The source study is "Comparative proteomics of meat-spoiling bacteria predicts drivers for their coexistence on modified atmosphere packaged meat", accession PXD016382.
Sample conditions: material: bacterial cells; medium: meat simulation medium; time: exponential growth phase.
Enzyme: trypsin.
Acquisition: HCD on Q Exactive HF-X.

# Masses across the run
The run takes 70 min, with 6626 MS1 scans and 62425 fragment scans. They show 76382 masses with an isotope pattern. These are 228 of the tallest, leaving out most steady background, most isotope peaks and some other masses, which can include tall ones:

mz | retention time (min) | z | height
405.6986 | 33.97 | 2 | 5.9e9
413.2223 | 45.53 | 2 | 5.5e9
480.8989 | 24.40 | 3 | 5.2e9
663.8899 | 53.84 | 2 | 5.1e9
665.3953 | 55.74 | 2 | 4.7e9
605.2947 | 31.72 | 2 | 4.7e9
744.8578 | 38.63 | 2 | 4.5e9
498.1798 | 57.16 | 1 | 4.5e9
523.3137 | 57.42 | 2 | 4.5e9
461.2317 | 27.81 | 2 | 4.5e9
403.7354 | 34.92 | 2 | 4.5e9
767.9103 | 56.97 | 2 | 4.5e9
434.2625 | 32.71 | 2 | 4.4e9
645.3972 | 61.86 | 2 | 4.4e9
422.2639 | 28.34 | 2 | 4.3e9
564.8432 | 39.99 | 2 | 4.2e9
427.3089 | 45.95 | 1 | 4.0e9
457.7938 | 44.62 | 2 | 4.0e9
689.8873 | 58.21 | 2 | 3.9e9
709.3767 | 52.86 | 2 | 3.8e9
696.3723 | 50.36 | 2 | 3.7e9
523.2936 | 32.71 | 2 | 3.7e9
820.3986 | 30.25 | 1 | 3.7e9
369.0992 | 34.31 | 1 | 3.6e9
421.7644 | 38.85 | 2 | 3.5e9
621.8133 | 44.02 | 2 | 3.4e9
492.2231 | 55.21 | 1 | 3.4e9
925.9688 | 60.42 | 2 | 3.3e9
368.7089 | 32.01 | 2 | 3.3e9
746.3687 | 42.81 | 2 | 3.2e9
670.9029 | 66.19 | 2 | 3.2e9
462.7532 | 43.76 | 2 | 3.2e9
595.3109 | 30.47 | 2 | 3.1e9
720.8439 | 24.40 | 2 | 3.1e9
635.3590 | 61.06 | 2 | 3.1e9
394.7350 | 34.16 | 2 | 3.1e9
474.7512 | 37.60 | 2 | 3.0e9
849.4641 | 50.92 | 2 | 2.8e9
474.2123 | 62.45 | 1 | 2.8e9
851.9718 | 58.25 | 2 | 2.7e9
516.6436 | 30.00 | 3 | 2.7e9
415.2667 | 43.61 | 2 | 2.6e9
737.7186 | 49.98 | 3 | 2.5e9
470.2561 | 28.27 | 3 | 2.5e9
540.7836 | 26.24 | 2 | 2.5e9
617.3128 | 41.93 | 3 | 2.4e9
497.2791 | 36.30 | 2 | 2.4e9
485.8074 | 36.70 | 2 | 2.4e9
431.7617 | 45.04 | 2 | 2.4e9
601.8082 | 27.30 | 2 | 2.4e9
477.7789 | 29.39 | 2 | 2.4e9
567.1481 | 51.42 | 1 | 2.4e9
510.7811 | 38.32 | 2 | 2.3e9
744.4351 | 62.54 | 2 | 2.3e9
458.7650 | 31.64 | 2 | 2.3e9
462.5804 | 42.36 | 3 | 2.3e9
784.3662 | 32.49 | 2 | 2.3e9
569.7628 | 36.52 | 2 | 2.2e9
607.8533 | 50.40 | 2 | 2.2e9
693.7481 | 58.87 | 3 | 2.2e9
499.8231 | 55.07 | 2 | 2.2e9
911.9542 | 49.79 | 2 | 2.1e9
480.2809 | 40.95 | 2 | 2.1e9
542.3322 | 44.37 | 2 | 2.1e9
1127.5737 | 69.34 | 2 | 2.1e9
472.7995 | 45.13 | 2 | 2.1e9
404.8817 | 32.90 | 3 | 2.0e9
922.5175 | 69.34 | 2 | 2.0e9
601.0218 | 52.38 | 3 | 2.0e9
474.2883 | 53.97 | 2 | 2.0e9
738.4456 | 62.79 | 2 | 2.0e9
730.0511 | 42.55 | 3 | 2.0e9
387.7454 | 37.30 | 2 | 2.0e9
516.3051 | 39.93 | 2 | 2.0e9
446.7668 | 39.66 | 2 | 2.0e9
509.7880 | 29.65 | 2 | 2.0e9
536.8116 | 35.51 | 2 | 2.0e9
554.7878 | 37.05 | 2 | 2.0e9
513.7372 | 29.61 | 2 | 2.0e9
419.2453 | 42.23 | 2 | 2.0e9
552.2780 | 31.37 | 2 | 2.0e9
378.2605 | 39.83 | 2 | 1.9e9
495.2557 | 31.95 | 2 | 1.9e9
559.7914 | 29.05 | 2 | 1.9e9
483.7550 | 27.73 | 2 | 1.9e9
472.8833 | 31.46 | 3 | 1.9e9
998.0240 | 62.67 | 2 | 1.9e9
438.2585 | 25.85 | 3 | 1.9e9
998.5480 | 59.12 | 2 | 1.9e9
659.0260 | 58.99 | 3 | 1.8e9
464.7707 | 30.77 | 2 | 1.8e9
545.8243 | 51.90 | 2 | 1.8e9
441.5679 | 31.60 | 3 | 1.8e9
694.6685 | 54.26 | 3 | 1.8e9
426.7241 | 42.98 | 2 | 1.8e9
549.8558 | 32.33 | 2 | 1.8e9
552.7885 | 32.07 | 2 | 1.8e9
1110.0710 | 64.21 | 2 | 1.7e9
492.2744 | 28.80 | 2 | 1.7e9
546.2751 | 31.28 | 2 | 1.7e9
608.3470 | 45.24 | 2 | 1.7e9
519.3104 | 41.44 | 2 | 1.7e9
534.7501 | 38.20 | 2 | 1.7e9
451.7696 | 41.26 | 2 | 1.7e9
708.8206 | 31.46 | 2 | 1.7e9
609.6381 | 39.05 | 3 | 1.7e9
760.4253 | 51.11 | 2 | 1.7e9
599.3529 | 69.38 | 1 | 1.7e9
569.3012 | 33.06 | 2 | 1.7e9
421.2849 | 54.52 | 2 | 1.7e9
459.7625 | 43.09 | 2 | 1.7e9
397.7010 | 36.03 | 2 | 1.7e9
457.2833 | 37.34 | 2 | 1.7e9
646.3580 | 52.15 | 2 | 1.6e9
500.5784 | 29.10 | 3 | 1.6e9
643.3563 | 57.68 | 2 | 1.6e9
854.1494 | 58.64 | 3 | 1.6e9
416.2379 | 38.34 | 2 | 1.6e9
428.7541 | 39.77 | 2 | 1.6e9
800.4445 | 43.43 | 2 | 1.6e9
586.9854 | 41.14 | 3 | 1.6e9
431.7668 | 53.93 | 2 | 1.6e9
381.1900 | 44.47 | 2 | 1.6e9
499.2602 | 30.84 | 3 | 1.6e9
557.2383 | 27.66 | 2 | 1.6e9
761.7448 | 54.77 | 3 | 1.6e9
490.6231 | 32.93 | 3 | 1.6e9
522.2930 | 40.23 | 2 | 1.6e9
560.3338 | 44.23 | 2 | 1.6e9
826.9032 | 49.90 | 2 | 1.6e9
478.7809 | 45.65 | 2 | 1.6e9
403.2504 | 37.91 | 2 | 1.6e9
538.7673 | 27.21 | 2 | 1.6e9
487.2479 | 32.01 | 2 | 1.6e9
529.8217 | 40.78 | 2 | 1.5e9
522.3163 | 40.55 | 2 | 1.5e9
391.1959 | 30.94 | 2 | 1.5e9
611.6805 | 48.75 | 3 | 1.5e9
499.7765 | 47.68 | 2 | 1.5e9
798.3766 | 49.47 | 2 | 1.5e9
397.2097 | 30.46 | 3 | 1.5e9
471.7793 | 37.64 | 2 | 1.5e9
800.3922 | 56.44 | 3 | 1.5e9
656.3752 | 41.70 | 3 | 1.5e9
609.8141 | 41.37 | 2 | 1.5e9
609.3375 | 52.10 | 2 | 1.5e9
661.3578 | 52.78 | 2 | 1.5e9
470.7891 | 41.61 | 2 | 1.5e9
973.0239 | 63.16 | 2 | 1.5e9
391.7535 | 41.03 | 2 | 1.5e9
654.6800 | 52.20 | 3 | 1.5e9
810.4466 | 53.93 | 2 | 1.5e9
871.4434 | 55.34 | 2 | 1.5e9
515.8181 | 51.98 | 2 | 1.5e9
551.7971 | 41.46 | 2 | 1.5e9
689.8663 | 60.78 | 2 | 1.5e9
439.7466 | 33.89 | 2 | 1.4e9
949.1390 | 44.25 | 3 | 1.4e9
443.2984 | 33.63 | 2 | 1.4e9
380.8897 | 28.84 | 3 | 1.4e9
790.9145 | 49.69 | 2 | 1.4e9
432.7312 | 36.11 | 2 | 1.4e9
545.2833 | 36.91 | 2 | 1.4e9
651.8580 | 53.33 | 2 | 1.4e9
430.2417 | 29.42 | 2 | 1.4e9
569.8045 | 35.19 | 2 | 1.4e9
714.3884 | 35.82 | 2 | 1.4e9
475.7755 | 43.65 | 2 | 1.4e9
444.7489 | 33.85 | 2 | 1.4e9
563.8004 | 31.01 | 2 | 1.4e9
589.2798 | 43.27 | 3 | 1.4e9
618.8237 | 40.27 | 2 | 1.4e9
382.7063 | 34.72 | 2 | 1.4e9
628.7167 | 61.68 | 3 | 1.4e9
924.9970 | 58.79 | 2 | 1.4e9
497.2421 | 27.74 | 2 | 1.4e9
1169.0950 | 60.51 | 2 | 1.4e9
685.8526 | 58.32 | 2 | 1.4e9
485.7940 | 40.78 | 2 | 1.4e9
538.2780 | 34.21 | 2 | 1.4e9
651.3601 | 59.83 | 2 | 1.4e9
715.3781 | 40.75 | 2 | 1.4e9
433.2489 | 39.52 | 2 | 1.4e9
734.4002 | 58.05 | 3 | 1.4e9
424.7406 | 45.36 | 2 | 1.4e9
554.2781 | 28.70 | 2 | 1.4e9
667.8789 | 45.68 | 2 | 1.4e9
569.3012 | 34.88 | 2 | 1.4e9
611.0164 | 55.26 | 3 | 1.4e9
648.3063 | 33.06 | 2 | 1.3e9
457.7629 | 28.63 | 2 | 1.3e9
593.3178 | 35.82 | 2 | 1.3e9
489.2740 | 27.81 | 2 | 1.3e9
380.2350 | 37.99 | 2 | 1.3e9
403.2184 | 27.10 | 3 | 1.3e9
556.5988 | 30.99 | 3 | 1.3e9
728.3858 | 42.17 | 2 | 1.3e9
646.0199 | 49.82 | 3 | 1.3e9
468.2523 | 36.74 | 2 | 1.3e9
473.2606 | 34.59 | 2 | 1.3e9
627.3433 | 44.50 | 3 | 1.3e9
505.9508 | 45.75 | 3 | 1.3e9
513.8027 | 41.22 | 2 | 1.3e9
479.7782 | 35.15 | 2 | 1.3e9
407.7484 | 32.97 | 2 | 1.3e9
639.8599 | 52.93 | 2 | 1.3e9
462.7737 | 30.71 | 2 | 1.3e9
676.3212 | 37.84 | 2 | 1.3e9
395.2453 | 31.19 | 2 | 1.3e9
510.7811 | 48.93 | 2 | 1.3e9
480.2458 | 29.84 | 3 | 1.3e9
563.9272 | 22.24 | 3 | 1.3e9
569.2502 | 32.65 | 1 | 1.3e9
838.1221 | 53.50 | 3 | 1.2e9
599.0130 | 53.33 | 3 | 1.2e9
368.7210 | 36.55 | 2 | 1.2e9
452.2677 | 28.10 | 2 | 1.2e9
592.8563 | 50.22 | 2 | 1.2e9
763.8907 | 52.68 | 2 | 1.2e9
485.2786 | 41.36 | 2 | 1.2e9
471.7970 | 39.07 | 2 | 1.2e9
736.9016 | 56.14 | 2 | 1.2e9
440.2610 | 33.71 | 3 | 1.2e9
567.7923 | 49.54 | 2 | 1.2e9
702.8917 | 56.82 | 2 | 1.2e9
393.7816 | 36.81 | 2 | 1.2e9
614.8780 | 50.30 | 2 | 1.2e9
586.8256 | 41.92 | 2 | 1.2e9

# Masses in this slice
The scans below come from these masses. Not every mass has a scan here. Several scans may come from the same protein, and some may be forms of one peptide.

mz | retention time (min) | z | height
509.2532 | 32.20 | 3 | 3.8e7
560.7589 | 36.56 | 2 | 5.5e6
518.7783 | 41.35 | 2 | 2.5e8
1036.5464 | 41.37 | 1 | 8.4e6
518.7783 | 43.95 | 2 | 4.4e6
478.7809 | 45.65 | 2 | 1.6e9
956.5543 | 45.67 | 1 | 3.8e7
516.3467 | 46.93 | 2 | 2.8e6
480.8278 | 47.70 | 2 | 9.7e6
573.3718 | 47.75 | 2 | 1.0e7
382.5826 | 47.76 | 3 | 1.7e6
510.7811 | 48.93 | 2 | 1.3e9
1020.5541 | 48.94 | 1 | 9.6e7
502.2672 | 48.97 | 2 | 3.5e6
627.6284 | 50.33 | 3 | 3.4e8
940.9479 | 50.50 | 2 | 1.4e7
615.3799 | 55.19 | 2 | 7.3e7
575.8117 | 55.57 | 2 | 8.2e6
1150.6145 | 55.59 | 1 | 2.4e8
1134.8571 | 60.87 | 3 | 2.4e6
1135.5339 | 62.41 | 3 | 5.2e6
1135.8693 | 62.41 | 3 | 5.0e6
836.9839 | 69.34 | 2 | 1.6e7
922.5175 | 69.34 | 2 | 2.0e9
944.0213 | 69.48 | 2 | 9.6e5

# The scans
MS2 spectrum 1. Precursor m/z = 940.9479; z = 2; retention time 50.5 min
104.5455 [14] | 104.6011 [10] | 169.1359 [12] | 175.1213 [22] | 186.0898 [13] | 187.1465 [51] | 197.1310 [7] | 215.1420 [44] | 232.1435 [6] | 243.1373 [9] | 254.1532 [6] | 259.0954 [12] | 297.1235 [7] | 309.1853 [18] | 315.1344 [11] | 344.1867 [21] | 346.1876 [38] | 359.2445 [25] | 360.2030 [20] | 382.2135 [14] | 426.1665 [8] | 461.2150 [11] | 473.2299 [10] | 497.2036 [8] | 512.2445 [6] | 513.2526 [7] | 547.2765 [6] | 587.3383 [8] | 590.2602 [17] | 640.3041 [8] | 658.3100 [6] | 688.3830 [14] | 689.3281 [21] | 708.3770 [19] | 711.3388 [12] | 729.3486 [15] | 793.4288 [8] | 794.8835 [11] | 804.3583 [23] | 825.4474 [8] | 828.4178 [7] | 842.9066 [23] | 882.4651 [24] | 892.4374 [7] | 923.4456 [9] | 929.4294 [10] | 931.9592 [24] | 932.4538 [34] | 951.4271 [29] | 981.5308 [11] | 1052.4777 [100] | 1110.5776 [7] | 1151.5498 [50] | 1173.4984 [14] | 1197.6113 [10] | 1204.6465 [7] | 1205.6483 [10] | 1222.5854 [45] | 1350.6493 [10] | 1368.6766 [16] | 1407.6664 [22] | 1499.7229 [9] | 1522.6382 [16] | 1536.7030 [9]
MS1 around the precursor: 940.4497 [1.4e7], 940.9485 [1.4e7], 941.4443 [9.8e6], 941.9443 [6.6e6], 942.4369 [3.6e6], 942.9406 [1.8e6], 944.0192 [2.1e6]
Peptide call: TLEEGQAVTFDVEDGNR picked at isotope +1, 90%
Source protein: Cold-shock protein (RAK27_16310, A0AAW9K9G6)
Fragment ions:
1052.4777,y9
187.1465,a2
1151.5498,y10
1222.5854,y11
215.1420,b2
346.1876,y3
951.4271,y8
804.3583,y7
175.1213,y1
1407.6664,y13
344.1867,b3
689.3281,y6
590.2602,y5
729.3486,b7
186.0898,internal GQ
259.0954,internal EE
711.3388,b7-H2O
315.1344,internal EGQ
461.2150,y4
473.2299,b4
1350.6493,y12
1536.7030,y14
243.1373,internal LE
640.3041,b6-H2O
513.2526,b5-H2O 13C
197.1310,b2-H2O
297.1235,internal EGQ-H2O
828.4178,b8
658.3100,b6
512.2445,b5-H2O

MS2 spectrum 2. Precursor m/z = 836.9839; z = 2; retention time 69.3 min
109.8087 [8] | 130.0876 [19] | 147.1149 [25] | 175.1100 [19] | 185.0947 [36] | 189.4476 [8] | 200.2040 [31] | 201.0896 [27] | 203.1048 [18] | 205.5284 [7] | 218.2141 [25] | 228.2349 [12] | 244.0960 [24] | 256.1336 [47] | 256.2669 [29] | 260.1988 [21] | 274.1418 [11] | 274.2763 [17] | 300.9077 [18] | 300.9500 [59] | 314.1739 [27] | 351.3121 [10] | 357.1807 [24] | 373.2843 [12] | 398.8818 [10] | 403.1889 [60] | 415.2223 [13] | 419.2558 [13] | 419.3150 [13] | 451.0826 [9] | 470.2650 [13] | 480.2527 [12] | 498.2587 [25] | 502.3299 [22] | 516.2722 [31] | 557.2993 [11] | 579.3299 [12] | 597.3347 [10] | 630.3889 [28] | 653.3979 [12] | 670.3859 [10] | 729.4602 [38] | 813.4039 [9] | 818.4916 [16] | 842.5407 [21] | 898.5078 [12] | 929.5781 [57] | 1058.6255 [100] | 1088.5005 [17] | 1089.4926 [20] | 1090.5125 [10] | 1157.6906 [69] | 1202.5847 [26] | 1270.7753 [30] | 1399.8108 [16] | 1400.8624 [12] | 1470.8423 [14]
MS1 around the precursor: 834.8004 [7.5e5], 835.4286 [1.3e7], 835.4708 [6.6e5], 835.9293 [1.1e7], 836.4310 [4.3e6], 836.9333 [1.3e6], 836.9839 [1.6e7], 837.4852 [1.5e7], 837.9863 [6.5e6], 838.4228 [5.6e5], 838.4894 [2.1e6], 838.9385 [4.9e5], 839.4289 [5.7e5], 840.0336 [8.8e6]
Peptide call: TTAELVESLVQEIIK, 99%
Source protein: Aldehyde-alcohol dehydrogenase (adhE, A0AAW9JXB7)
Fragment ions:
1058.6255,y9
1157.6906,y10
403.1889,b4
929.5781,y8
256.1336,b3-H2O
729.4602,y6
185.0947,b2-H2O
516.2722,b5
1270.7753,y11
630.3889,y5
314.1739,internal AEL
201.0896,internal AE
147.1149,y1
498.2587,b5-H2O
357.1807,internal VQE
502.3299,y4
842.5407,y7
260.1988,y2
175.1100,a2
130.0876,y1-NH3
203.1048,b2
1399.8108,y12
1470.8423,y13
470.2650,internal LVQE
415.2223,internal TAEL
373.2843,y3
274.1418,b3
597.3347,b6-H2O
813.4039,b8-H2O

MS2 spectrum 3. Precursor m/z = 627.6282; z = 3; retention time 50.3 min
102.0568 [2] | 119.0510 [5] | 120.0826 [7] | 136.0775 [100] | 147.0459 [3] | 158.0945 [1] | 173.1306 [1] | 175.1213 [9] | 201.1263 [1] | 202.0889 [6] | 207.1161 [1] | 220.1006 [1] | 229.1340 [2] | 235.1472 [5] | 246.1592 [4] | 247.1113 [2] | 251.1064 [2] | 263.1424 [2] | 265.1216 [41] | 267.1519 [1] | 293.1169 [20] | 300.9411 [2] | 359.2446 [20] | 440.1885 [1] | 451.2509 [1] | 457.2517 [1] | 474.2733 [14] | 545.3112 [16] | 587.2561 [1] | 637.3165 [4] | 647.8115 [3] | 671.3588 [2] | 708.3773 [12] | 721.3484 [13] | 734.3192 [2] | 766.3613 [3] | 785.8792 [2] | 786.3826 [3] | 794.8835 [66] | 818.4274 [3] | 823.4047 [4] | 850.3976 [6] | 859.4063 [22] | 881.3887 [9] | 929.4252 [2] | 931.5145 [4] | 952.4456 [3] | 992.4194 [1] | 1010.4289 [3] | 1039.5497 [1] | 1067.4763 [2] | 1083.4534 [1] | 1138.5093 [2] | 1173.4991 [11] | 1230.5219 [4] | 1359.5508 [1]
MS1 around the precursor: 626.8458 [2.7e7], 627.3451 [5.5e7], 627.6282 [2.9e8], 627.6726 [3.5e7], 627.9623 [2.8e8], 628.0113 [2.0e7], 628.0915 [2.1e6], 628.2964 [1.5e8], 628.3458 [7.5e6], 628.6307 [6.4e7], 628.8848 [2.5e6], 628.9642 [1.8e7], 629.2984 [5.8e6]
Peptide call: YEFFRADEDYADIAR, 99%
Source protein: Aldehyde-alcohol dehydrogenase (adhE, A0AAW9JXB7)
Fragment ions:
136.0775,imm. Y
794.8835,y13++
265.1216,a2
859.4063,y14++
293.1169,b2
359.2446,y3
545.3112,y5
474.2733,y4
721.3484,y12++
708.3773,y6
1173.4991,b9
175.1213,y1
120.0826,imm. F
850.3976,y14-H2O++
823.4047,y7
246.1592,y2
952.4456,y8
647.8115,y11++
786.3826,y13-H2O++ 13C
785.8792,y13-H2O++
1138.5093,y10
102.0568,imm. E
229.1340,y2-NH3
929.4252,b7
1067.4763,y9
451.2509,internal FFR
158.0945,y1-NH3
587.2561,b4
440.1885,b3

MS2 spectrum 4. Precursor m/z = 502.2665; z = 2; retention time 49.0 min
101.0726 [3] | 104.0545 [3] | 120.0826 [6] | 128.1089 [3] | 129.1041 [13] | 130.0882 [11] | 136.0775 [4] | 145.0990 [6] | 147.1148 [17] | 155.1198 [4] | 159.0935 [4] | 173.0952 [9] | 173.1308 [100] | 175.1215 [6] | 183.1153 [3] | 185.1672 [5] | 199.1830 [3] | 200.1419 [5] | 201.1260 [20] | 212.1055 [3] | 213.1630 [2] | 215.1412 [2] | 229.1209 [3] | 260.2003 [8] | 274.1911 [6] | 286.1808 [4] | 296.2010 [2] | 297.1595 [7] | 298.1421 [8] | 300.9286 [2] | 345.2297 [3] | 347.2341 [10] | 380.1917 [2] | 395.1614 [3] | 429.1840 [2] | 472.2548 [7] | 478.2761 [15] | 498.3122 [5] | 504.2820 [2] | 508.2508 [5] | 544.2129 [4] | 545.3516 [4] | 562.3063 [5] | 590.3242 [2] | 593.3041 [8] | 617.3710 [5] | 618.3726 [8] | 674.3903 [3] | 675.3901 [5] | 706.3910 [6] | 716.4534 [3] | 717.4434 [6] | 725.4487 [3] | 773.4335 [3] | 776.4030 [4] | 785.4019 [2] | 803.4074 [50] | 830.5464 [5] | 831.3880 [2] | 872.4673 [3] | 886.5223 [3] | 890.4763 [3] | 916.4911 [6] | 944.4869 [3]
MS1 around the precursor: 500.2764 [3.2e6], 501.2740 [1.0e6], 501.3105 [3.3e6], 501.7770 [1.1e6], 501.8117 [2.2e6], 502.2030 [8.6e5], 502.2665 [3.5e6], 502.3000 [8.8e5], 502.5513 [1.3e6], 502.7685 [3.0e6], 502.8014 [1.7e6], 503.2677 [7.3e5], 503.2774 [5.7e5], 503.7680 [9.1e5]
Peptide call: SLN(-nh3)IDMSLK, 90%
Source protein: Aldehyde-alcohol dehydrogenase (adhE, A0AAW9JXB7)
Fragment ions:
173.1308,a2
803.4074,y7
201.1260,b2
147.1148,y1
478.2761,y4
129.1041,y1-H2O
130.0882,y1-NH3
347.2341,y3
260.2003,y2
298.1421,b3
593.3041,y5
297.1595,y5++
916.4911,y8
706.3910,y6
508.2508,b5-H2O
183.1153,b2-H2O
104.0545,imm. M
229.1209,internal ID
785.4019,y7-H2O

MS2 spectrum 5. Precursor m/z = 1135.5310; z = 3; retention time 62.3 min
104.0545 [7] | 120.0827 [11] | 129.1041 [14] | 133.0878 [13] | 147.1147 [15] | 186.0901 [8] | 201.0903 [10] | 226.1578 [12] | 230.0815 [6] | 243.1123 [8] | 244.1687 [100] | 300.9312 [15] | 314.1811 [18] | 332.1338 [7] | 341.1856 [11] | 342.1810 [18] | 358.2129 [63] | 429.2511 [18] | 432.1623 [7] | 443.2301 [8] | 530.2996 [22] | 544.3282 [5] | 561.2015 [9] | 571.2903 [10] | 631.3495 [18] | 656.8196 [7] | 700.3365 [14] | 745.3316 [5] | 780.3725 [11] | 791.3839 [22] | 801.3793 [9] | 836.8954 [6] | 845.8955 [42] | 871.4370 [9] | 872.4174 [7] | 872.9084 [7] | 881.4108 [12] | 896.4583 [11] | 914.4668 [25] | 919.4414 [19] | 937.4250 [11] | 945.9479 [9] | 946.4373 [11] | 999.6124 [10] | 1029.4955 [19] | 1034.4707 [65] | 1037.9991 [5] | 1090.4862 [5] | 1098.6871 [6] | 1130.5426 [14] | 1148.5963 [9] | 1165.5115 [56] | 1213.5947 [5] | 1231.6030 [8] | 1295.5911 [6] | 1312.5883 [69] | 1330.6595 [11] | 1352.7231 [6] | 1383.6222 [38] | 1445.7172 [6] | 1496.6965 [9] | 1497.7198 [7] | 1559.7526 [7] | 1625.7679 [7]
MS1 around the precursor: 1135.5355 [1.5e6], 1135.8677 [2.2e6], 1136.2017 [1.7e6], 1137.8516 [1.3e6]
Peptide call: GQGVTQETLDTTVDNM(ox)AELAFMDQC(cam)TTANPK picked at isotope +2, 98%
Source protein: Aldehyde-alcohol dehydrogenase (adhE, A0AAW9JXB7)
Fragment ions:
244.1687,y2
1312.5883,y11
1034.4707,y9
358.2129,y3
1165.5115,y10
1383.6222,y12
914.4668,b9
791.3839,y7
530.2996,y5
1029.4955,b10
919.4414,y8
429.2511,y4
631.3495,y6
342.1810,b4
147.1147,y1
129.1041,y1-H2O
700.3365,b7
1130.5426,b11
226.1578,y2-H2O
896.4583,b9-H2O
120.0827,imm. F
341.1856,y3-NH3
1330.6595,b13
201.0903,internal AE
571.2903,b6
801.3793,b8
1496.6965,y13
443.2301,b5
186.0901,b2
1231.6030,b12
243.1123,b3
104.0545,imm. M
1559.7526,b15
230.0815,internal DN
1213.5947,b12-H2O

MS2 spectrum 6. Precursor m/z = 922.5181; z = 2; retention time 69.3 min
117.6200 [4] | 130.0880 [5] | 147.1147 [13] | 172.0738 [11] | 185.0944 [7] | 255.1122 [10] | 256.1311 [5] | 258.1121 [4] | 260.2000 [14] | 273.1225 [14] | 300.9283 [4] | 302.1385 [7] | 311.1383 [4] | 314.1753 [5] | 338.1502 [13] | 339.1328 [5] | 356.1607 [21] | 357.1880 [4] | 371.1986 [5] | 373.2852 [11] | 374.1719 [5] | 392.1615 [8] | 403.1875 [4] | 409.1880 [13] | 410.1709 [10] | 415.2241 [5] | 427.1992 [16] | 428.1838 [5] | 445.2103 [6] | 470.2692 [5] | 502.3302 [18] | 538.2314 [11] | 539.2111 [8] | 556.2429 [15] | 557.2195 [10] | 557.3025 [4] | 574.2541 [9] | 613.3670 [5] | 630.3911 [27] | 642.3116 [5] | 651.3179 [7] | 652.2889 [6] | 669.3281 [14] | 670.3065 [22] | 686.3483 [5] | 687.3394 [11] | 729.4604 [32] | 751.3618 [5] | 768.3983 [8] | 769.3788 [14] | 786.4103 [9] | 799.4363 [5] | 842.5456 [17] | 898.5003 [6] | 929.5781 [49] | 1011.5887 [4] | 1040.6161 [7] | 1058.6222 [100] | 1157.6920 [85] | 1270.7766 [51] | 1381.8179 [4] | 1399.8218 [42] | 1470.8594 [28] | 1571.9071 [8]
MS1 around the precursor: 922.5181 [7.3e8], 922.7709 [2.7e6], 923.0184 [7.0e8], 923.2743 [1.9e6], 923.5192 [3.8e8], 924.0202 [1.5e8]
Relative to scan 2, the neutral mass is about 171.07 Da heavier. The peaks in common include that scan's y6, y7, y8, y9, y10, y11, y12 and y13. Shifted by that mass: scan 2's b2 to 374.1719 (b4 here), b3 to 445.2103 (b5 here), b4 to 574.2541 (b6 here), b5 to 687.3394 (b7 here).
Peptide call: GNTTAELVESLVQEIIK, 99%
Source protein: Aldehyde-alcohol dehydrogenase (adhE, A0AAW9JXB7)
Fragment ions:
1058.6222,y9
1157.6920,y10
1270.7766,y11
929.5781,y8
1399.8218,y12
729.4604,y6
1470.8594,y13
630.3911,y5
670.3065,b7-NH3
356.1607,b4-H2O
502.3302,y4
842.5456,y7
427.1992,b5-H2O
556.2429,b6-H2O
260.2000,y2
669.3281,b7-H2O
769.3788,b8-NH3
273.1225,b3
147.1147,y1
172.0738,b2
687.3394,b7
373.2852,y3
255.1122,b3-H2O
786.4103,b8
574.2541,b6
1571.9071,y14
768.3983,b8-H2O
1040.6161,y9-H2O
302.1385,internal TAE
445.2103,b5
130.0880,y1-NH3
470.2692,internal LVQE
428.1838,b5-NH3
371.1986,internal QEI
415.2241,internal TAEL
374.1719,b4
613.3670,y5-NH3
314.1753,internal AEL
403.1875,internal TTAE
1381.8179,y12-H2O
258.1121,internal QE

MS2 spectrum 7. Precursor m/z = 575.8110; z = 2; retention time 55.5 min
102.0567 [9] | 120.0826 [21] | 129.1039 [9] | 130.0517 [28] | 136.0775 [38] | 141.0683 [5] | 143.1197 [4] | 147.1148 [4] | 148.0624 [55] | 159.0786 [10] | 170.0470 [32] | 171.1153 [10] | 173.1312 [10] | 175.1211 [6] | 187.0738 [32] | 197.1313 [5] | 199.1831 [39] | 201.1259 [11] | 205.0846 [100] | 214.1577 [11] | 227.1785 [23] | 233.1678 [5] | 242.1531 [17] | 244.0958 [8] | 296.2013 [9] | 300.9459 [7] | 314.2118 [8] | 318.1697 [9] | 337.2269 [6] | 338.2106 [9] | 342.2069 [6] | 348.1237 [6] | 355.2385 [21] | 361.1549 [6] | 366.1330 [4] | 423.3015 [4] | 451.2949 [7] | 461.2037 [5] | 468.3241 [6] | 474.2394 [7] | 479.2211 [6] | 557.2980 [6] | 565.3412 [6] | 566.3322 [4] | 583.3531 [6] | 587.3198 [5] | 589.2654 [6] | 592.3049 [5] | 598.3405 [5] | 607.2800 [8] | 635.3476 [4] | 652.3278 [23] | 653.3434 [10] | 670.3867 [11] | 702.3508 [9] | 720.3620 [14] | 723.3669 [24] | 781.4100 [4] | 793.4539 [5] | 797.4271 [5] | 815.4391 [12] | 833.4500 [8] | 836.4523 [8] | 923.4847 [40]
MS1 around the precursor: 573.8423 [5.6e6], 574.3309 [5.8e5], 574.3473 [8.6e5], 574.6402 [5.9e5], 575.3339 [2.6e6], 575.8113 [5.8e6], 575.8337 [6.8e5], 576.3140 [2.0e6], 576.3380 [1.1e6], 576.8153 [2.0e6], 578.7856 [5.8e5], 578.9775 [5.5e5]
Peptide call: QIIIDSYIGE, 99%
Source protein: Aldehyde-alcohol dehydrogenase (adhE, A0AAW9JXB7)
Fragment ions:
205.0846,y2
148.0624,y1
136.0775,imm. Y
187.0738,y2-H2O
130.0517,y1-H2O
355.2385,b3
242.1531,b2
815.4391,b7-H2O
670.3867,b6
214.1577,a2
171.1153,internal IG
338.2106,b3-NH3
102.0567,imm. E
318.1697,y3
833.4500,b7
451.2949,b4-NH3
337.2269,b3-H2O
479.2211,internal IDSY
342.2069,internal IID
348.1237,internal DSY-H2O
468.3241,b4
583.3531,b5
565.3412,b5-H2O
366.1330,internal DSY
143.1197,internal IG-CO
Likely also present: LLSLAGAYWR [z=2] - y1 175.1211, b2 227.1785, b3 314.2118, y5 652.3278, y6 723.3669, y7 836.4523, y8 923.4847

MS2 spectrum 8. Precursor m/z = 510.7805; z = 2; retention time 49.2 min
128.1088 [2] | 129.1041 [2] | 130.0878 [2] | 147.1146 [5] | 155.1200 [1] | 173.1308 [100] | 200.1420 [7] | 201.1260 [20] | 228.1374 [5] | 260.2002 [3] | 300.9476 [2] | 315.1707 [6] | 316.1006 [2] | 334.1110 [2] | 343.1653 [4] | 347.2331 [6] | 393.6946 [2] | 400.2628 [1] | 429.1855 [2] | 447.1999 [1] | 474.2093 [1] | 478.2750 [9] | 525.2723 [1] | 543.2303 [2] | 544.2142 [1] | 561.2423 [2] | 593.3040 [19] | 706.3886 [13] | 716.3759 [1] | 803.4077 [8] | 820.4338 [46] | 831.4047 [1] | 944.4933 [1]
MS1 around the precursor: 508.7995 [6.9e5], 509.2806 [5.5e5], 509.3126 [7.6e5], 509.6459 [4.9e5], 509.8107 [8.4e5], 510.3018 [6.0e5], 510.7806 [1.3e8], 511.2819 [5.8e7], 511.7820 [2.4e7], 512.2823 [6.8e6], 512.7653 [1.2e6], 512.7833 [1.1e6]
Compared with scan 4, the neutral mass is about 17.03 Da heavier. Shared peaks include that scan's b2, y1, y2, y3, y4, y5 and y6. Shifted by that mass: that scan's b3 to 315.1707, y7 to 820.4338.
Peptide call: SLNIDMSLK, 99%
Source protein: Aldehyde-alcohol dehydrogenase (adhE, A0AAW9JXB7)
Fragment ions:
173.1308,a2
820.4338,y7
201.1260,b2
593.3040,y5
706.3886,y6
478.2750,y4
803.4077,y7-NH3
200.1420,internal LN-CO
347.2331,y3
315.1707,b3
228.1374,internal LN
147.1146,y1
343.1653,internal NID
260.2002,y2
334.1110,internal DMS
129.1041,y1-H2O
130.0878,y1-NH3
316.1006,internal DMS-H2O
525.2723,b5-H2O
447.1999,internal IDMS
474.2093,internal NIDM

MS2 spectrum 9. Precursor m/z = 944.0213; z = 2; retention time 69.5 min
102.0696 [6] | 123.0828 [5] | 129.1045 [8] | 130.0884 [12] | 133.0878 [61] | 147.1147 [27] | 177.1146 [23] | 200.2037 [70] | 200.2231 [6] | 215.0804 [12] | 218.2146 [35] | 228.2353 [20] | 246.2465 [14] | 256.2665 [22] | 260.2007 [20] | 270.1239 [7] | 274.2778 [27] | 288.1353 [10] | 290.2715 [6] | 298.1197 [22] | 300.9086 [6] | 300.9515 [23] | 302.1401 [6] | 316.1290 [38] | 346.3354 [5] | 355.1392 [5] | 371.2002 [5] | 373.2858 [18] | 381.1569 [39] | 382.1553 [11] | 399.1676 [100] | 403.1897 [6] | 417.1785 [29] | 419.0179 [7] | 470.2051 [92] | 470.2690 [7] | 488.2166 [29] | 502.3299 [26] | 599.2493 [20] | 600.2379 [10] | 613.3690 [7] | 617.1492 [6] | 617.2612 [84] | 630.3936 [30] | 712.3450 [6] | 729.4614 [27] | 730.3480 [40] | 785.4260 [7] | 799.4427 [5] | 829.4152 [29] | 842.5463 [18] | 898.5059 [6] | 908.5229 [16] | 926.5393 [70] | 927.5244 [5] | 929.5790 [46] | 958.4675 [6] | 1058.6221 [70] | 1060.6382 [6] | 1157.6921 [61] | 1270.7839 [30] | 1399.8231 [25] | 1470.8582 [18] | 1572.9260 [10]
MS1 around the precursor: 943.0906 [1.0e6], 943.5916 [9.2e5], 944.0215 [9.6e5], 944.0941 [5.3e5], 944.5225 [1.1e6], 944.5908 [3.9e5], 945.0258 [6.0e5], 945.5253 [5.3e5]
Against scan 6, this peptide measures about 43.01 Da heavier. Shared peaks include scan 6's y6, y7, y8, y9, y10, y11, y12 and y13. Moved by the same mass: that scan's b2 to 215.0804, b3 to 316.1290, b4 to 417.1785, b5 to 488.2166, b6 to 617.2612.
Peptide call: (carb)-GNTTAELVESLVQEIIK, 85%
Source protein: Aldehyde-alcohol dehydrogenase (adhE, A0AAW9JXB7)
Fragment ions:
399.1676,b4-H2O
470.2051,b5-H2O
617.2612,b6
1058.6221,y9
1157.6921,y10
929.5790,y8
730.3480,b7
316.1290,b3
1270.7839,y11
630.3936,y5
417.1785,b4
829.4152,b8
488.2166,b5
729.4614,y6
147.1147,y1
502.3299,y4
1399.8231,y12
298.1197,b3-H2O
260.2007,y2
599.2493,b6-H2O
842.5463,y7
1470.8582,y13
373.2858,y3
215.0804,b2
130.0884,y1-NH3
288.1353,a3
600.2379,b6-NH3
129.1045,y1-H2O
613.3690,y5-NH3
470.2690,internal LVQE
403.1897,internal TTAE
302.1401,internal TAE
958.4675,b9
371.2002,internal QEI

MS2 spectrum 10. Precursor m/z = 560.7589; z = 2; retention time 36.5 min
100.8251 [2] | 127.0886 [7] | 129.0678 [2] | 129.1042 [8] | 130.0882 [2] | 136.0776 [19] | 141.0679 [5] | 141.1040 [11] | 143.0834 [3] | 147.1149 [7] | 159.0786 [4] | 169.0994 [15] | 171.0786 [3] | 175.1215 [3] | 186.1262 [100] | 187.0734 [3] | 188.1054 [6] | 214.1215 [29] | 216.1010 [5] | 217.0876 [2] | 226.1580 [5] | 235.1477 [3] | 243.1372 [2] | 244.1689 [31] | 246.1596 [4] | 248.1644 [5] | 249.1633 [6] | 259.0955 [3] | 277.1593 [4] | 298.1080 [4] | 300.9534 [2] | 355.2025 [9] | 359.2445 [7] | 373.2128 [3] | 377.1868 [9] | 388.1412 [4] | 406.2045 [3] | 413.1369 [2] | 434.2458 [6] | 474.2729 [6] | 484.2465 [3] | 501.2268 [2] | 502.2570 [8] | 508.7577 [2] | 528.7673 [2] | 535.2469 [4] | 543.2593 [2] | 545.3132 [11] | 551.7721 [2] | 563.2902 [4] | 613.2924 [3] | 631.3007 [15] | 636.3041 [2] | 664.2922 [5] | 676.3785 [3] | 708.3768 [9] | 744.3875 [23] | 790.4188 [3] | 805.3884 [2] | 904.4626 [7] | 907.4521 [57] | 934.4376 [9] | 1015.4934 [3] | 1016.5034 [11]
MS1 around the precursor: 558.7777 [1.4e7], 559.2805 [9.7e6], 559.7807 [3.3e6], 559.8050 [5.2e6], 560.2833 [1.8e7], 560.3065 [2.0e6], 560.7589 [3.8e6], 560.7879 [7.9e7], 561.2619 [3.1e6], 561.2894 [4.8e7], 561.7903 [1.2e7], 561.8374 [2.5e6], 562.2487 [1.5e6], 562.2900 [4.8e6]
Compared with scan 3, the neutral mass is about 760.36 Da lighter. Shared peaks include scan 3's y1, y2, y3, y4, y5 and y6. Shifted by that mass: that scan's b9 to 413.1369 (b4 here).
Peptide call: ADED(-h2o)YADIAR, 55% or ADE(-h2o)DYADIAR, 20%
The peaks do not settle the modification site.
Source protein: Aldehyde-alcohol dehydrogenase (adhE, A0AAW9JXB7), if the peptide is right
Fragment ions under the best match:
136.0776,imm. Y
545.3132,y5
708.3768,y6
934.4376,y8
359.2445,y3
474.2729,y4
246.1596,y2
159.0786,a2
298.1080,b3-H2O
187.0734,b2
175.1215,y1
413.1369,b4
805.3884,y7

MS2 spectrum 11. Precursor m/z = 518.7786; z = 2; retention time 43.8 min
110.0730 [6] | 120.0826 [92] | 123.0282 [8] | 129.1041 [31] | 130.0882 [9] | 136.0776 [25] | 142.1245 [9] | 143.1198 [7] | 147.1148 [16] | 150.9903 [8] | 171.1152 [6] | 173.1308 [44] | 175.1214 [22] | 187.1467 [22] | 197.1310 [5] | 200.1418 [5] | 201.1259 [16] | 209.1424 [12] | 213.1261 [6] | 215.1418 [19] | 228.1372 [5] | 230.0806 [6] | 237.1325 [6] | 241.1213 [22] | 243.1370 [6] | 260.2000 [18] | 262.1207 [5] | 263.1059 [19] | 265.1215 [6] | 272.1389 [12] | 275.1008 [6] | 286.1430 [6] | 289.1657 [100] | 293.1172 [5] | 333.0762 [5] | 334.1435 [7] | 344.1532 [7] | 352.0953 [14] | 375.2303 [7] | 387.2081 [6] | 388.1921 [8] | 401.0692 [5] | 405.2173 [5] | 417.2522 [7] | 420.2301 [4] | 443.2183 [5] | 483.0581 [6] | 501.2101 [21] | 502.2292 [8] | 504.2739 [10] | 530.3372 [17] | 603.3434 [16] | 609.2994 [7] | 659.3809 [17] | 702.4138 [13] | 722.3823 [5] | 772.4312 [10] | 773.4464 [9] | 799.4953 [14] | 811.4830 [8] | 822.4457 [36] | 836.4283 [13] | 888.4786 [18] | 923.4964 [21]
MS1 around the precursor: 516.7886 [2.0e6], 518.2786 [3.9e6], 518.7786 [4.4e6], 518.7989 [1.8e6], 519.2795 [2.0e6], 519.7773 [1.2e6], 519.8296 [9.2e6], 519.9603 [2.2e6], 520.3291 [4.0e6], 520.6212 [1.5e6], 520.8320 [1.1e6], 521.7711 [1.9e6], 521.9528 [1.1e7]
Compared with scan 8, the neutral mass is about 16.00 Da heavier. The peaks in common include scan 8's b2, y1 and y2. Shifted by that mass: scan 8's y5 to 609.2994, y6 to 722.3823, y7 to 836.4283.
Peptide call: SLNIDM(ox)SLK, 90%
Source protein: Aldehyde-alcohol dehydrogenase (adhE, A0AAW9JXB7)
Fragment ions:
173.1308,a2
129.1041,y1-H2O
260.2000,y2
147.1148,y1
201.1259,b2
836.4283,y7
772.4312,y7-CH4SO
130.0882,y1-NH3
609.2994,y5
722.3823,y6
Likely also present: ITYEIIER [z=2] - y1 175.1214, b2 215.1418, y3 417.2522, y4 530.3372, y5 659.3809, y6 822.4457, y7 923.4964

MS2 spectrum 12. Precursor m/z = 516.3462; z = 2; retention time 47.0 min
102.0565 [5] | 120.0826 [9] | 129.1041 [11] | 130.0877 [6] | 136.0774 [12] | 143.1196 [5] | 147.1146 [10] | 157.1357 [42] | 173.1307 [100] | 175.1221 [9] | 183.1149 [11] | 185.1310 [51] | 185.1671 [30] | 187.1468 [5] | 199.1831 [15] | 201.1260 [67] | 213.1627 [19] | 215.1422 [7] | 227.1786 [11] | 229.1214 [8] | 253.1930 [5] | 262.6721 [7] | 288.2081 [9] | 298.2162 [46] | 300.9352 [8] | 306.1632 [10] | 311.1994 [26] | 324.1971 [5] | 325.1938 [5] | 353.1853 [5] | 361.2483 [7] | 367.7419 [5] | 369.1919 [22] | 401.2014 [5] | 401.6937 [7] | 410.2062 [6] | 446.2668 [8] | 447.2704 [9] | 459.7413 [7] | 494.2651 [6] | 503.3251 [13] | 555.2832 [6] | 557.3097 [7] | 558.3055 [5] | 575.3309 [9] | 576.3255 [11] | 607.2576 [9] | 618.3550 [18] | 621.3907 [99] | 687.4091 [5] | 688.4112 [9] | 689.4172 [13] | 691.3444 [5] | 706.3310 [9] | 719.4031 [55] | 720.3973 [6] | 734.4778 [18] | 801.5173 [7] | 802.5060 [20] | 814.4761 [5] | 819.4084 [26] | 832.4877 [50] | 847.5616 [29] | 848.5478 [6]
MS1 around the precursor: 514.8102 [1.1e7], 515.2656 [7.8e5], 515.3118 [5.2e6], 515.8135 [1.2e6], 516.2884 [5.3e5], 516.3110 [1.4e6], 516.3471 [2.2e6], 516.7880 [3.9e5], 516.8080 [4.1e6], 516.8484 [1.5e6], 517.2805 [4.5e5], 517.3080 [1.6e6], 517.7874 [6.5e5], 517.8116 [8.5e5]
Peptide call: AILLPHVIR, 99%
Source protein: Aldehyde-alcohol dehydrogenase (adhE, A0AAW9JXB7)
Fragment ions:
621.3907,y5
185.1310,b2
298.2162,b3
157.1357,a2
847.5616,y7
311.1994,y5++
734.4778,y6
175.1221,y1
288.2081,y2
262.6721,y4++
367.7419,y6++

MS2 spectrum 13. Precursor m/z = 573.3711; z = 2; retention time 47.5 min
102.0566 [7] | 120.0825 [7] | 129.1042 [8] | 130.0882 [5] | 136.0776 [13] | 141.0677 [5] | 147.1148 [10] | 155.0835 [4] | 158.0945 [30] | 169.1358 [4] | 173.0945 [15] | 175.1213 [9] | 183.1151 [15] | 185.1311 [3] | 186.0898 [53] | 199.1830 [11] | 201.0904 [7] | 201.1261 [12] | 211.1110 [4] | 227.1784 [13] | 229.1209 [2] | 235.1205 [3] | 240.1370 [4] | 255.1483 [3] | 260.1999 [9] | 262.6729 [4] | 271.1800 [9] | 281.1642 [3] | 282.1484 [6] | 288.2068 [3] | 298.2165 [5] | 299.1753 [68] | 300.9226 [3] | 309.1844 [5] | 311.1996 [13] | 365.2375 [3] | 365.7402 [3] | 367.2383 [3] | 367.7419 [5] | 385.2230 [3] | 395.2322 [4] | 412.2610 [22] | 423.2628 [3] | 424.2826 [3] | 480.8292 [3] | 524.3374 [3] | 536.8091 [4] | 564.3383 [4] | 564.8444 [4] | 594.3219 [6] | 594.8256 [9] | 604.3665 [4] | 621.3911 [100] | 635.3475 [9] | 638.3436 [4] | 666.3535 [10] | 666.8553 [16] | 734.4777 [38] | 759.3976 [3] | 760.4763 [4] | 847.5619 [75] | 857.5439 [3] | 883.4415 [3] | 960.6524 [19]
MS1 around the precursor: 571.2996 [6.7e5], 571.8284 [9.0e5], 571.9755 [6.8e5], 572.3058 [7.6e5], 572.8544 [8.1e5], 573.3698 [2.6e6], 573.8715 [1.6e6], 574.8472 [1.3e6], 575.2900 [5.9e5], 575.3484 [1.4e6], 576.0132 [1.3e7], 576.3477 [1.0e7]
Compared with scan 12, this peptide measures about 114.05 Da heavier. Shared peaks include scan 12's y1, y2, y5, y5++, y6, y6++ and y7. Shifted by that mass: that scan's b2 to 299.1753 (b3 here), b3 to 412.2610 (b4 here).
Peptide call: NAILLPHVIR, 99%
Source protein: Aldehyde-alcohol dehydrogenase (adhE, A0AAW9JXB7)
Fragment ions:
621.3911,y5
847.5619,y7
299.1753,b3
186.0898,b2
734.4777,y6
158.0945,a2
412.2610,b4
960.6524,y8
227.1784,internal IL
311.1996,y5++
199.1830,internal IL-CO
175.1213,y1
271.1800,a3
282.1484,b3-NH3
367.7419,y6++
298.2165,internal AIL
395.2322,b4-NH3
604.3665,y5-NH3
235.1205,internal PH
480.8292,y8++
281.1642,b3-H2O
524.3374,y4
185.1311,internal AI
424.2826,y7++
288.2068,y2

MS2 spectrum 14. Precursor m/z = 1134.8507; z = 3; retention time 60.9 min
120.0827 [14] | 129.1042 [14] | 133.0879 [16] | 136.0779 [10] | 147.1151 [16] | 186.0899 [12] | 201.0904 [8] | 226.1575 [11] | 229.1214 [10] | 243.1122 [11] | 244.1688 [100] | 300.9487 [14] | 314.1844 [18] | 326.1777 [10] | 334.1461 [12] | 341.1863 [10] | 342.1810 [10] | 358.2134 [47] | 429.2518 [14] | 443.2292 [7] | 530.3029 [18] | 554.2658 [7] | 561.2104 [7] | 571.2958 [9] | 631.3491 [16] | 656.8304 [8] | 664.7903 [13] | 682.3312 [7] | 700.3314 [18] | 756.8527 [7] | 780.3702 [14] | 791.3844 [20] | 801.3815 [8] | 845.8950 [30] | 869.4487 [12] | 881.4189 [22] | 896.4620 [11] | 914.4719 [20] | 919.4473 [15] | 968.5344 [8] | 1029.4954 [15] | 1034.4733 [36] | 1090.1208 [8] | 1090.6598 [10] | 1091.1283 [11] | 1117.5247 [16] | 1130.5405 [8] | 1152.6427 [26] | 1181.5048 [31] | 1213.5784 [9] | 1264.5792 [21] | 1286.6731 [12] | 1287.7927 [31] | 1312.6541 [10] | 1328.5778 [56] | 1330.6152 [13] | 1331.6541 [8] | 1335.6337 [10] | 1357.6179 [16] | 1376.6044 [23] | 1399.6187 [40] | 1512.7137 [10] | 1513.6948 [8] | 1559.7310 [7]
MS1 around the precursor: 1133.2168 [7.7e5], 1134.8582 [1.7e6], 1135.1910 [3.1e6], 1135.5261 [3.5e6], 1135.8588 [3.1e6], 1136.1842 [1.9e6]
Peptide call: GQGVTQETLDTTVDNMAELAFM(ox)DQC(cam)TTANPK, 90%
Source protein: Aldehyde-alcohol dehydrogenase (adhE, A0AAW9JXB7)
Fragment ions:
244.1688,y2
1328.5778,y11
358.2134,y3
1399.6187,y12
1034.4733,y9
1181.5048,y10
1264.5792,y11-CH4SO
791.3844,y7
914.4719,b9
530.3029,y5
700.3314,b7
314.1844,a4
147.1151,y1
631.3491,y6
919.4473,y8
1029.4954,b10
429.2518,y4
120.0827,imm. F
129.1042,y1-H2O
664.7903,y11++
186.0899,b2
243.1122,b3
226.1575,y2-H2O
896.4620,b9-H2O
342.1810,b4
1512.7137,y13
341.1863,y3-NH3
1312.6541,b13-H2O
229.1214,internal LD
1213.5784,b12-H2O
571.2958,b6
801.3815,b8
201.0904,internal AE
1130.5405,b11
443.2292,b5
554.2658,b6-NH3
682.3312,b7-H2O
1559.7310,b15
756.8527,y13++

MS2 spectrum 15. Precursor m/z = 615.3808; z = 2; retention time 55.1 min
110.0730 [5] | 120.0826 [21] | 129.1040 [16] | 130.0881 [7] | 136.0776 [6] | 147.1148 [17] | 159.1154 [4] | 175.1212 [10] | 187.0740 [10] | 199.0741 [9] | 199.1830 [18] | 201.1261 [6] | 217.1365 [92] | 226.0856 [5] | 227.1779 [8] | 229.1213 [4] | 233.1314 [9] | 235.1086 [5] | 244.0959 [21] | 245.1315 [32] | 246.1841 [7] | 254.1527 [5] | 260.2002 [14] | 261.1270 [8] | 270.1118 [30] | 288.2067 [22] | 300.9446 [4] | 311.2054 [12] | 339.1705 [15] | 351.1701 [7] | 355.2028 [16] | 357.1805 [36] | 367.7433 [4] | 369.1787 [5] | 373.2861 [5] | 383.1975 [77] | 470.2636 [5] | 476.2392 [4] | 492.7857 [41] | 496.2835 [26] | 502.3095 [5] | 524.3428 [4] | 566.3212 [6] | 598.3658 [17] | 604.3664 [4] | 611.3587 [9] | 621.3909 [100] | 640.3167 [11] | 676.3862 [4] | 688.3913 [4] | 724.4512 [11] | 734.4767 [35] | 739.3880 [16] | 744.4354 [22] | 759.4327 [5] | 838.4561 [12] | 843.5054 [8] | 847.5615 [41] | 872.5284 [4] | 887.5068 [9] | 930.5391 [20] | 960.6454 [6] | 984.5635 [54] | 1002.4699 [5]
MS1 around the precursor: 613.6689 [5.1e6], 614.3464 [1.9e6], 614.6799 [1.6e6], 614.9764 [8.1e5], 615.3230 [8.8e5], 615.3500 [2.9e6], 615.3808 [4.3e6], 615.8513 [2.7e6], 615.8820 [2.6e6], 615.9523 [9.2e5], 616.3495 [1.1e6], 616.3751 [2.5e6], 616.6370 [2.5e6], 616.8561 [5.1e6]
Against scan 13, this peptide measures about 84.02 Da heavier. The peaks in common include that scan's y1, y2, y5, y6, y6++, y7 and y8. Moved by the same mass: scan 13's b2 to 270.1118 (b3 here), b3 to 383.1975 (b4 here), b4 to 496.2835 (b5 here).
Peptide call: TN(-nh3)AILLPHVIR, 70%
Source protein: Aldehyde-alcohol dehydrogenase (adhE, A0AAW9JXB7), if the peptide is right
Fragment ions:
621.3909,y5
383.1975,b4
847.5615,y7
734.4767,y6
270.1118,b3
496.2835,b5
288.2067,y2
355.2028,a4
175.1212,y1
199.0741,b2
960.6454,y8
110.0730,imm. H
604.3664,y5-NH3
367.7433,y6++

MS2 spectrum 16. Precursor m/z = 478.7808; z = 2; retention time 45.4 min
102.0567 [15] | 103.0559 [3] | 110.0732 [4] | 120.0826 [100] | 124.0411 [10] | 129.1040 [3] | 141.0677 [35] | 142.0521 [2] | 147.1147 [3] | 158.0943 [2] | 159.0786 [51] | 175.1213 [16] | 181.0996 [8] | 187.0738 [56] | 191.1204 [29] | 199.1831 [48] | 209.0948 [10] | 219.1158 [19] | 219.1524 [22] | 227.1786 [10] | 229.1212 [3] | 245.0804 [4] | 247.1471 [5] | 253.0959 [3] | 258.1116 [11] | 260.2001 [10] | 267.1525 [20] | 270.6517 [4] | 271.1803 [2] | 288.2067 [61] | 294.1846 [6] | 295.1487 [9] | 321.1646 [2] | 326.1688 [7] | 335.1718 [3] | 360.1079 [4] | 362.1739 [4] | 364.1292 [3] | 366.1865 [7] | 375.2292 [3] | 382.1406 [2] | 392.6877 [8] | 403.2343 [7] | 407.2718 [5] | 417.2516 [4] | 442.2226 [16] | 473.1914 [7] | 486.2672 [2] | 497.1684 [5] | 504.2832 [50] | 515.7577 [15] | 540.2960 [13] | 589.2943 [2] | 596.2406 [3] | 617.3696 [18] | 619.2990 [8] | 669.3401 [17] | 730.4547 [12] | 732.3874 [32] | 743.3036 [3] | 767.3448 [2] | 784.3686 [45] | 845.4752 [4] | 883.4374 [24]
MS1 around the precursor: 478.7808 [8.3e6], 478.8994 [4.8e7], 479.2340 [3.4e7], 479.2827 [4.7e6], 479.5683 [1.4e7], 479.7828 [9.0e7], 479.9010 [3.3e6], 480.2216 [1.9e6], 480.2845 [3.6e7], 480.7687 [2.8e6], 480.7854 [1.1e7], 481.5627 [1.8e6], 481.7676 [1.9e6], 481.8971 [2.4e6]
Peptide call: EPLISELR, 99%
Source protein: Aldehyde-alcohol dehydrogenase (adhE, A0AAW9JXB7)
Fragment ions:
288.2067,y2
504.2832,y4
617.3696,y5
175.1213,y1
102.0567,a1
730.4547,y6
209.0948,b2-H2O
417.2516,y3
271.1803,y2-NH3
158.0943,y1-NH3
Likely also present: GEAFFVDEHDLR [z=3] - b2 187.0738, b3 258.1116, y3 403.2343, y4 540.2960, y5 669.3401, y6 784.3686, y7 883.4374

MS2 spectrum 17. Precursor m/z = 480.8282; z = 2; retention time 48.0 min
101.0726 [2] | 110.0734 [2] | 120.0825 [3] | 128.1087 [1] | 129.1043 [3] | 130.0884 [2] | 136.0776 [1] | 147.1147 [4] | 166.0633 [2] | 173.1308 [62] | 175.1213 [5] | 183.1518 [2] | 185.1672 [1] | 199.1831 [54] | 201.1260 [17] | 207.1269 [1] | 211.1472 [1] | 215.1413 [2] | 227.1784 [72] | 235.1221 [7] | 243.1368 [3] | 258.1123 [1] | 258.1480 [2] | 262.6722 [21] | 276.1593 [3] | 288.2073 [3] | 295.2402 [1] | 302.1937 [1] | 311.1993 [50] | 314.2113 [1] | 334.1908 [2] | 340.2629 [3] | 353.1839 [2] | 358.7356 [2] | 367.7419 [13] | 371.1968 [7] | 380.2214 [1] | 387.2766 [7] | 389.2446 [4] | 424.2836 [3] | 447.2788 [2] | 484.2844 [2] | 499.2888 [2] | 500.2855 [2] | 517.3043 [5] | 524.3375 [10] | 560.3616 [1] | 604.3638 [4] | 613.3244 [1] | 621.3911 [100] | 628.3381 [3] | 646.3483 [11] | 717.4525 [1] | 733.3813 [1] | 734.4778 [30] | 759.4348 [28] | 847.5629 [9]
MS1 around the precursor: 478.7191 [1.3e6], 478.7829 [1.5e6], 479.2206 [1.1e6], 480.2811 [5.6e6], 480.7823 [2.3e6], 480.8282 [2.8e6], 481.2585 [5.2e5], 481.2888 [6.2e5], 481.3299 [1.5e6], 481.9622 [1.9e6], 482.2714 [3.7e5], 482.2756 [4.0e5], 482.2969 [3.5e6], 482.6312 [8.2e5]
Relative to scan 12, this peptide measures about 71.04 Da lighter. Shared peaks include that scan's y1, y2, y4++, y5, y5++, y6, y6++ and y7. Moved by the same mass: scan 12's b3 to 227.1784 (b2 here).
Peptide call: ILLPHVIR, 99%
Source protein: Aldehyde-alcohol dehydrogenase (adhE, A0AAW9JXB7)
Fragment ions:
621.3911,y5
227.1784,b2
199.1831,a2
311.1993,y5++
734.4778,y6
262.6722,y4++
367.7419,y6++
524.3375,y4
847.5629,y7
387.2766,y3
235.1221,internal PH
175.1213,y1
604.3638,y5-NH3
340.2629,b3
288.2073,y2
424.2836,y7++
334.1908,internal PHV
447.2788,internal LPHV
183.1518,internal LP-CO
110.0734,imm. H
211.1472,internal LP
717.4525,y6-NH3
207.1269,internal PH-CO

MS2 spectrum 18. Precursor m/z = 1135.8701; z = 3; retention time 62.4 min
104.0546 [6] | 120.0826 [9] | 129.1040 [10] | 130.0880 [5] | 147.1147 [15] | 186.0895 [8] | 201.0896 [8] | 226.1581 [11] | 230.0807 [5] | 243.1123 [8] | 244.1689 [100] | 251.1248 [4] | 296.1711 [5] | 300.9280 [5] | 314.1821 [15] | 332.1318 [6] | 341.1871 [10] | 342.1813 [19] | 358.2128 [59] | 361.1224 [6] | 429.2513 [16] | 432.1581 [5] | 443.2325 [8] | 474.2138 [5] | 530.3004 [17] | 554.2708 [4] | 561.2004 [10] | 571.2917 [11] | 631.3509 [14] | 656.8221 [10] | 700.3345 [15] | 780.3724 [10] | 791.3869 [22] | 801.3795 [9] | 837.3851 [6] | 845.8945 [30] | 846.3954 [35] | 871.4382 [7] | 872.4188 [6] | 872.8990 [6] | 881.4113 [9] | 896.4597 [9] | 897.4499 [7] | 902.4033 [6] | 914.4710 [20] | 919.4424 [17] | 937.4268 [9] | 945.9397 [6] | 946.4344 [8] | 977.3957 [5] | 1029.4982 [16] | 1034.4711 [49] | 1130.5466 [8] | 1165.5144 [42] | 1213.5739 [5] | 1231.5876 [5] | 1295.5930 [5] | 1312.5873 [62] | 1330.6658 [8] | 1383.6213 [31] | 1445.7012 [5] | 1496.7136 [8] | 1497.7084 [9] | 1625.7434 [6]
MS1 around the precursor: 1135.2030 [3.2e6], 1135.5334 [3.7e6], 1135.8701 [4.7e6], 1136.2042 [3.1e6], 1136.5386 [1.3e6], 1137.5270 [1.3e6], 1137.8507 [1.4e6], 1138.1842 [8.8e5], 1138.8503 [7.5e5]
Peptide call: GQGVTQETLDTTVDNM(ox)AELAFMDQC(cam)TTANPK picked at isotope +3, 90%
Source protein: Aldehyde-alcohol dehydrogenase (adhE, A0AAW9JXB7)
Fragment ions:
244.1689,y2
1312.5873,y11
358.2128,y3
1034.4711,y9
1165.5144,y10
1383.6213,y12
791.3869,y7
914.4710,b9
342.1813,b4
919.4424,y8
530.3004,y5
429.2513,y4
1029.4982,b10
700.3345,b7
147.1147,y1
631.3509,y6
226.1581,y2-H2O
571.2917,b6
129.1040,y1-H2O
341.1871,y3-NH3
120.0826,imm. F
801.3795,b8
896.4597,b9-H2O
1497.7084,y13 13C
1130.5466,b11
243.1123,b3
1496.7136,y13
1330.6658,b13
201.0896,internal AE
186.0895,b2
443.2325,b5
897.4499,b9-NH3
104.0546,imm. M
1625.7434,y14
1445.7012,b14
1231.5876,b12
130.0880,y1-NH3
230.0807,internal DN

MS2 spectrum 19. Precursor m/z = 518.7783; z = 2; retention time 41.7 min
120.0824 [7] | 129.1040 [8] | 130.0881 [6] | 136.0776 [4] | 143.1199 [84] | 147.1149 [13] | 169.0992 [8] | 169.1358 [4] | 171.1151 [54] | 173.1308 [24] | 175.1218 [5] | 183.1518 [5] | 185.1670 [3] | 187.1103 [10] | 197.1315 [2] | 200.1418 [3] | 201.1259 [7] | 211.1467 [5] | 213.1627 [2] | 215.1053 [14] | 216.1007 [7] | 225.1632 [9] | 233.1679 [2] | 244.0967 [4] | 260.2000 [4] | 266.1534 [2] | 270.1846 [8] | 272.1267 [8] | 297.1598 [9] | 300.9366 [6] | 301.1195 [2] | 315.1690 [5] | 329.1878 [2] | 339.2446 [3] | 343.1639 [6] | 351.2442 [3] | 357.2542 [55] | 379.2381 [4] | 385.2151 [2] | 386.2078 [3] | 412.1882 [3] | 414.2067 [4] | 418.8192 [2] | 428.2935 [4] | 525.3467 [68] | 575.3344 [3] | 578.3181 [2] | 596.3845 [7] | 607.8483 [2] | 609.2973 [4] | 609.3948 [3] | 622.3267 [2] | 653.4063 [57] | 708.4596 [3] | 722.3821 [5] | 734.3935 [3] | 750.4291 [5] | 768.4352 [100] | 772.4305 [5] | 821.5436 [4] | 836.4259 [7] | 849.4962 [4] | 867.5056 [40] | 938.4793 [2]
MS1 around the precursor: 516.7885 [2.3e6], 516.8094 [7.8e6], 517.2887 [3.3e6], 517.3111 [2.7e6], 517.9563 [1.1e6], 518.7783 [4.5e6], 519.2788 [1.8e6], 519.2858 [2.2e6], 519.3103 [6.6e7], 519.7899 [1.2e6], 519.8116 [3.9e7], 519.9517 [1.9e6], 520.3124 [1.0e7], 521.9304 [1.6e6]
The same precursor as scan 11, but 2 min earlier. The peaks in common include scan 11's b2, y1, y2, y5, y6 and y7.
Peptide call: SLNIDM(ox)SLK, 90%
Source protein: Aldehyde-alcohol dehydrogenase (adhE, A0AAW9JXB7)
Fragment ions:
173.1308,a2
147.1149,y1
297.1598,b3-H2O
129.1040,y1-H2O
836.4259,y7
201.1259,b2
130.0881,y1-NH3
772.4305,y7-CH4SO
315.1690,b3
722.3821,y6
609.2973,y5
260.2000,y2
Likely also present: GLVDGAPAPIK [z=2] - b2 171.1151, b3 270.1846, y3 357.2542, b4 385.2151, y4 428.2935, y5 525.3467, y6 596.3845, y7 653.4063, y8 768.4352, y9 867.5056

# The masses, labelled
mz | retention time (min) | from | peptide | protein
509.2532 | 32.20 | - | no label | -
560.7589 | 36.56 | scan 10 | ADED(-h2o)YADIAR (uncertain) | adhE, if the peptide is right
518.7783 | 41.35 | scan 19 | SLNIDM(ox)SLK | adhE
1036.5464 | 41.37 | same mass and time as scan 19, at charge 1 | SLNIDM(ox)SLK | adhE
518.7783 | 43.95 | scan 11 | SLNIDM(ox)SLK | adhE
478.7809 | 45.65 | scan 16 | EPLISELR | adhE
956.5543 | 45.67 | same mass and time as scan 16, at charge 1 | EPLISELR | adhE
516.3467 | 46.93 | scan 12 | AILLPHVIR | adhE
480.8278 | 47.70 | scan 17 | ILLPHVIR | adhE
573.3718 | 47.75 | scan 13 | NAILLPHVIR | adhE
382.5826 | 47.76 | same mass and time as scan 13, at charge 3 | NAILLPHVIR | adhE
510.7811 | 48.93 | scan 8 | SLNIDMSLK | adhE
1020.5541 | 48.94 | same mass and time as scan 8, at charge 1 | SLNIDMSLK | adhE
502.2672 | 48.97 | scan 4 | SLN(-nh3)IDMSLK | adhE
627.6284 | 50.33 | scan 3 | YEFFRADEDYADIAR | adhE
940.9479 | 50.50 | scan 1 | TLEEGQAVTFDVEDGNR picked at isotope +1 | Cold-shock protein (A0AAW9K9G6)
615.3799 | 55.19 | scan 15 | TN(-nh3)AILLPHVIR (uncertain) | adhE, if the peptide is right
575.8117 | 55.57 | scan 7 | QIIIDSYIGE | adhE
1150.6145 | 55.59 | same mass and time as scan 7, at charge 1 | QIIIDSYIGE | adhE
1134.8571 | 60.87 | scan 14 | GQGVTQETLDTTVDNMAELAFM(ox)DQC(cam)TTANPK | adhE
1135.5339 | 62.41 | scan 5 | GQGVTQETLDTTVDNM(ox)AELAFMDQC(cam)TTANPK picked at isotope +2 | adhE
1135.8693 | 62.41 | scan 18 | GQGVTQETLDTTVDNM(ox)AELAFMDQC(cam)TTANPK picked at isotope +3 | adhE
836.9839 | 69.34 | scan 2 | TTAELVESLVQEIIK | adhE
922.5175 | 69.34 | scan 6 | GNTTAELVESLVQEIIK | adhE
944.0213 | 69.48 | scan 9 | (carb)-GNTTAELVESLVQEIIK | adhE

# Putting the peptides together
- Scans 2, 3, 4, 5, 6, 7, 8, 9, 11, 12, 13, 14, 16, 17, 18 and 19: 10 peptides of Aldehyde-alcohol dehydrogenase (adhE, A0AAW9JXB7). These scans cover residues 748-757, 772-786, 792-808 and 812-869 of its 869 residues. Scans 10 and 15 may belong here too.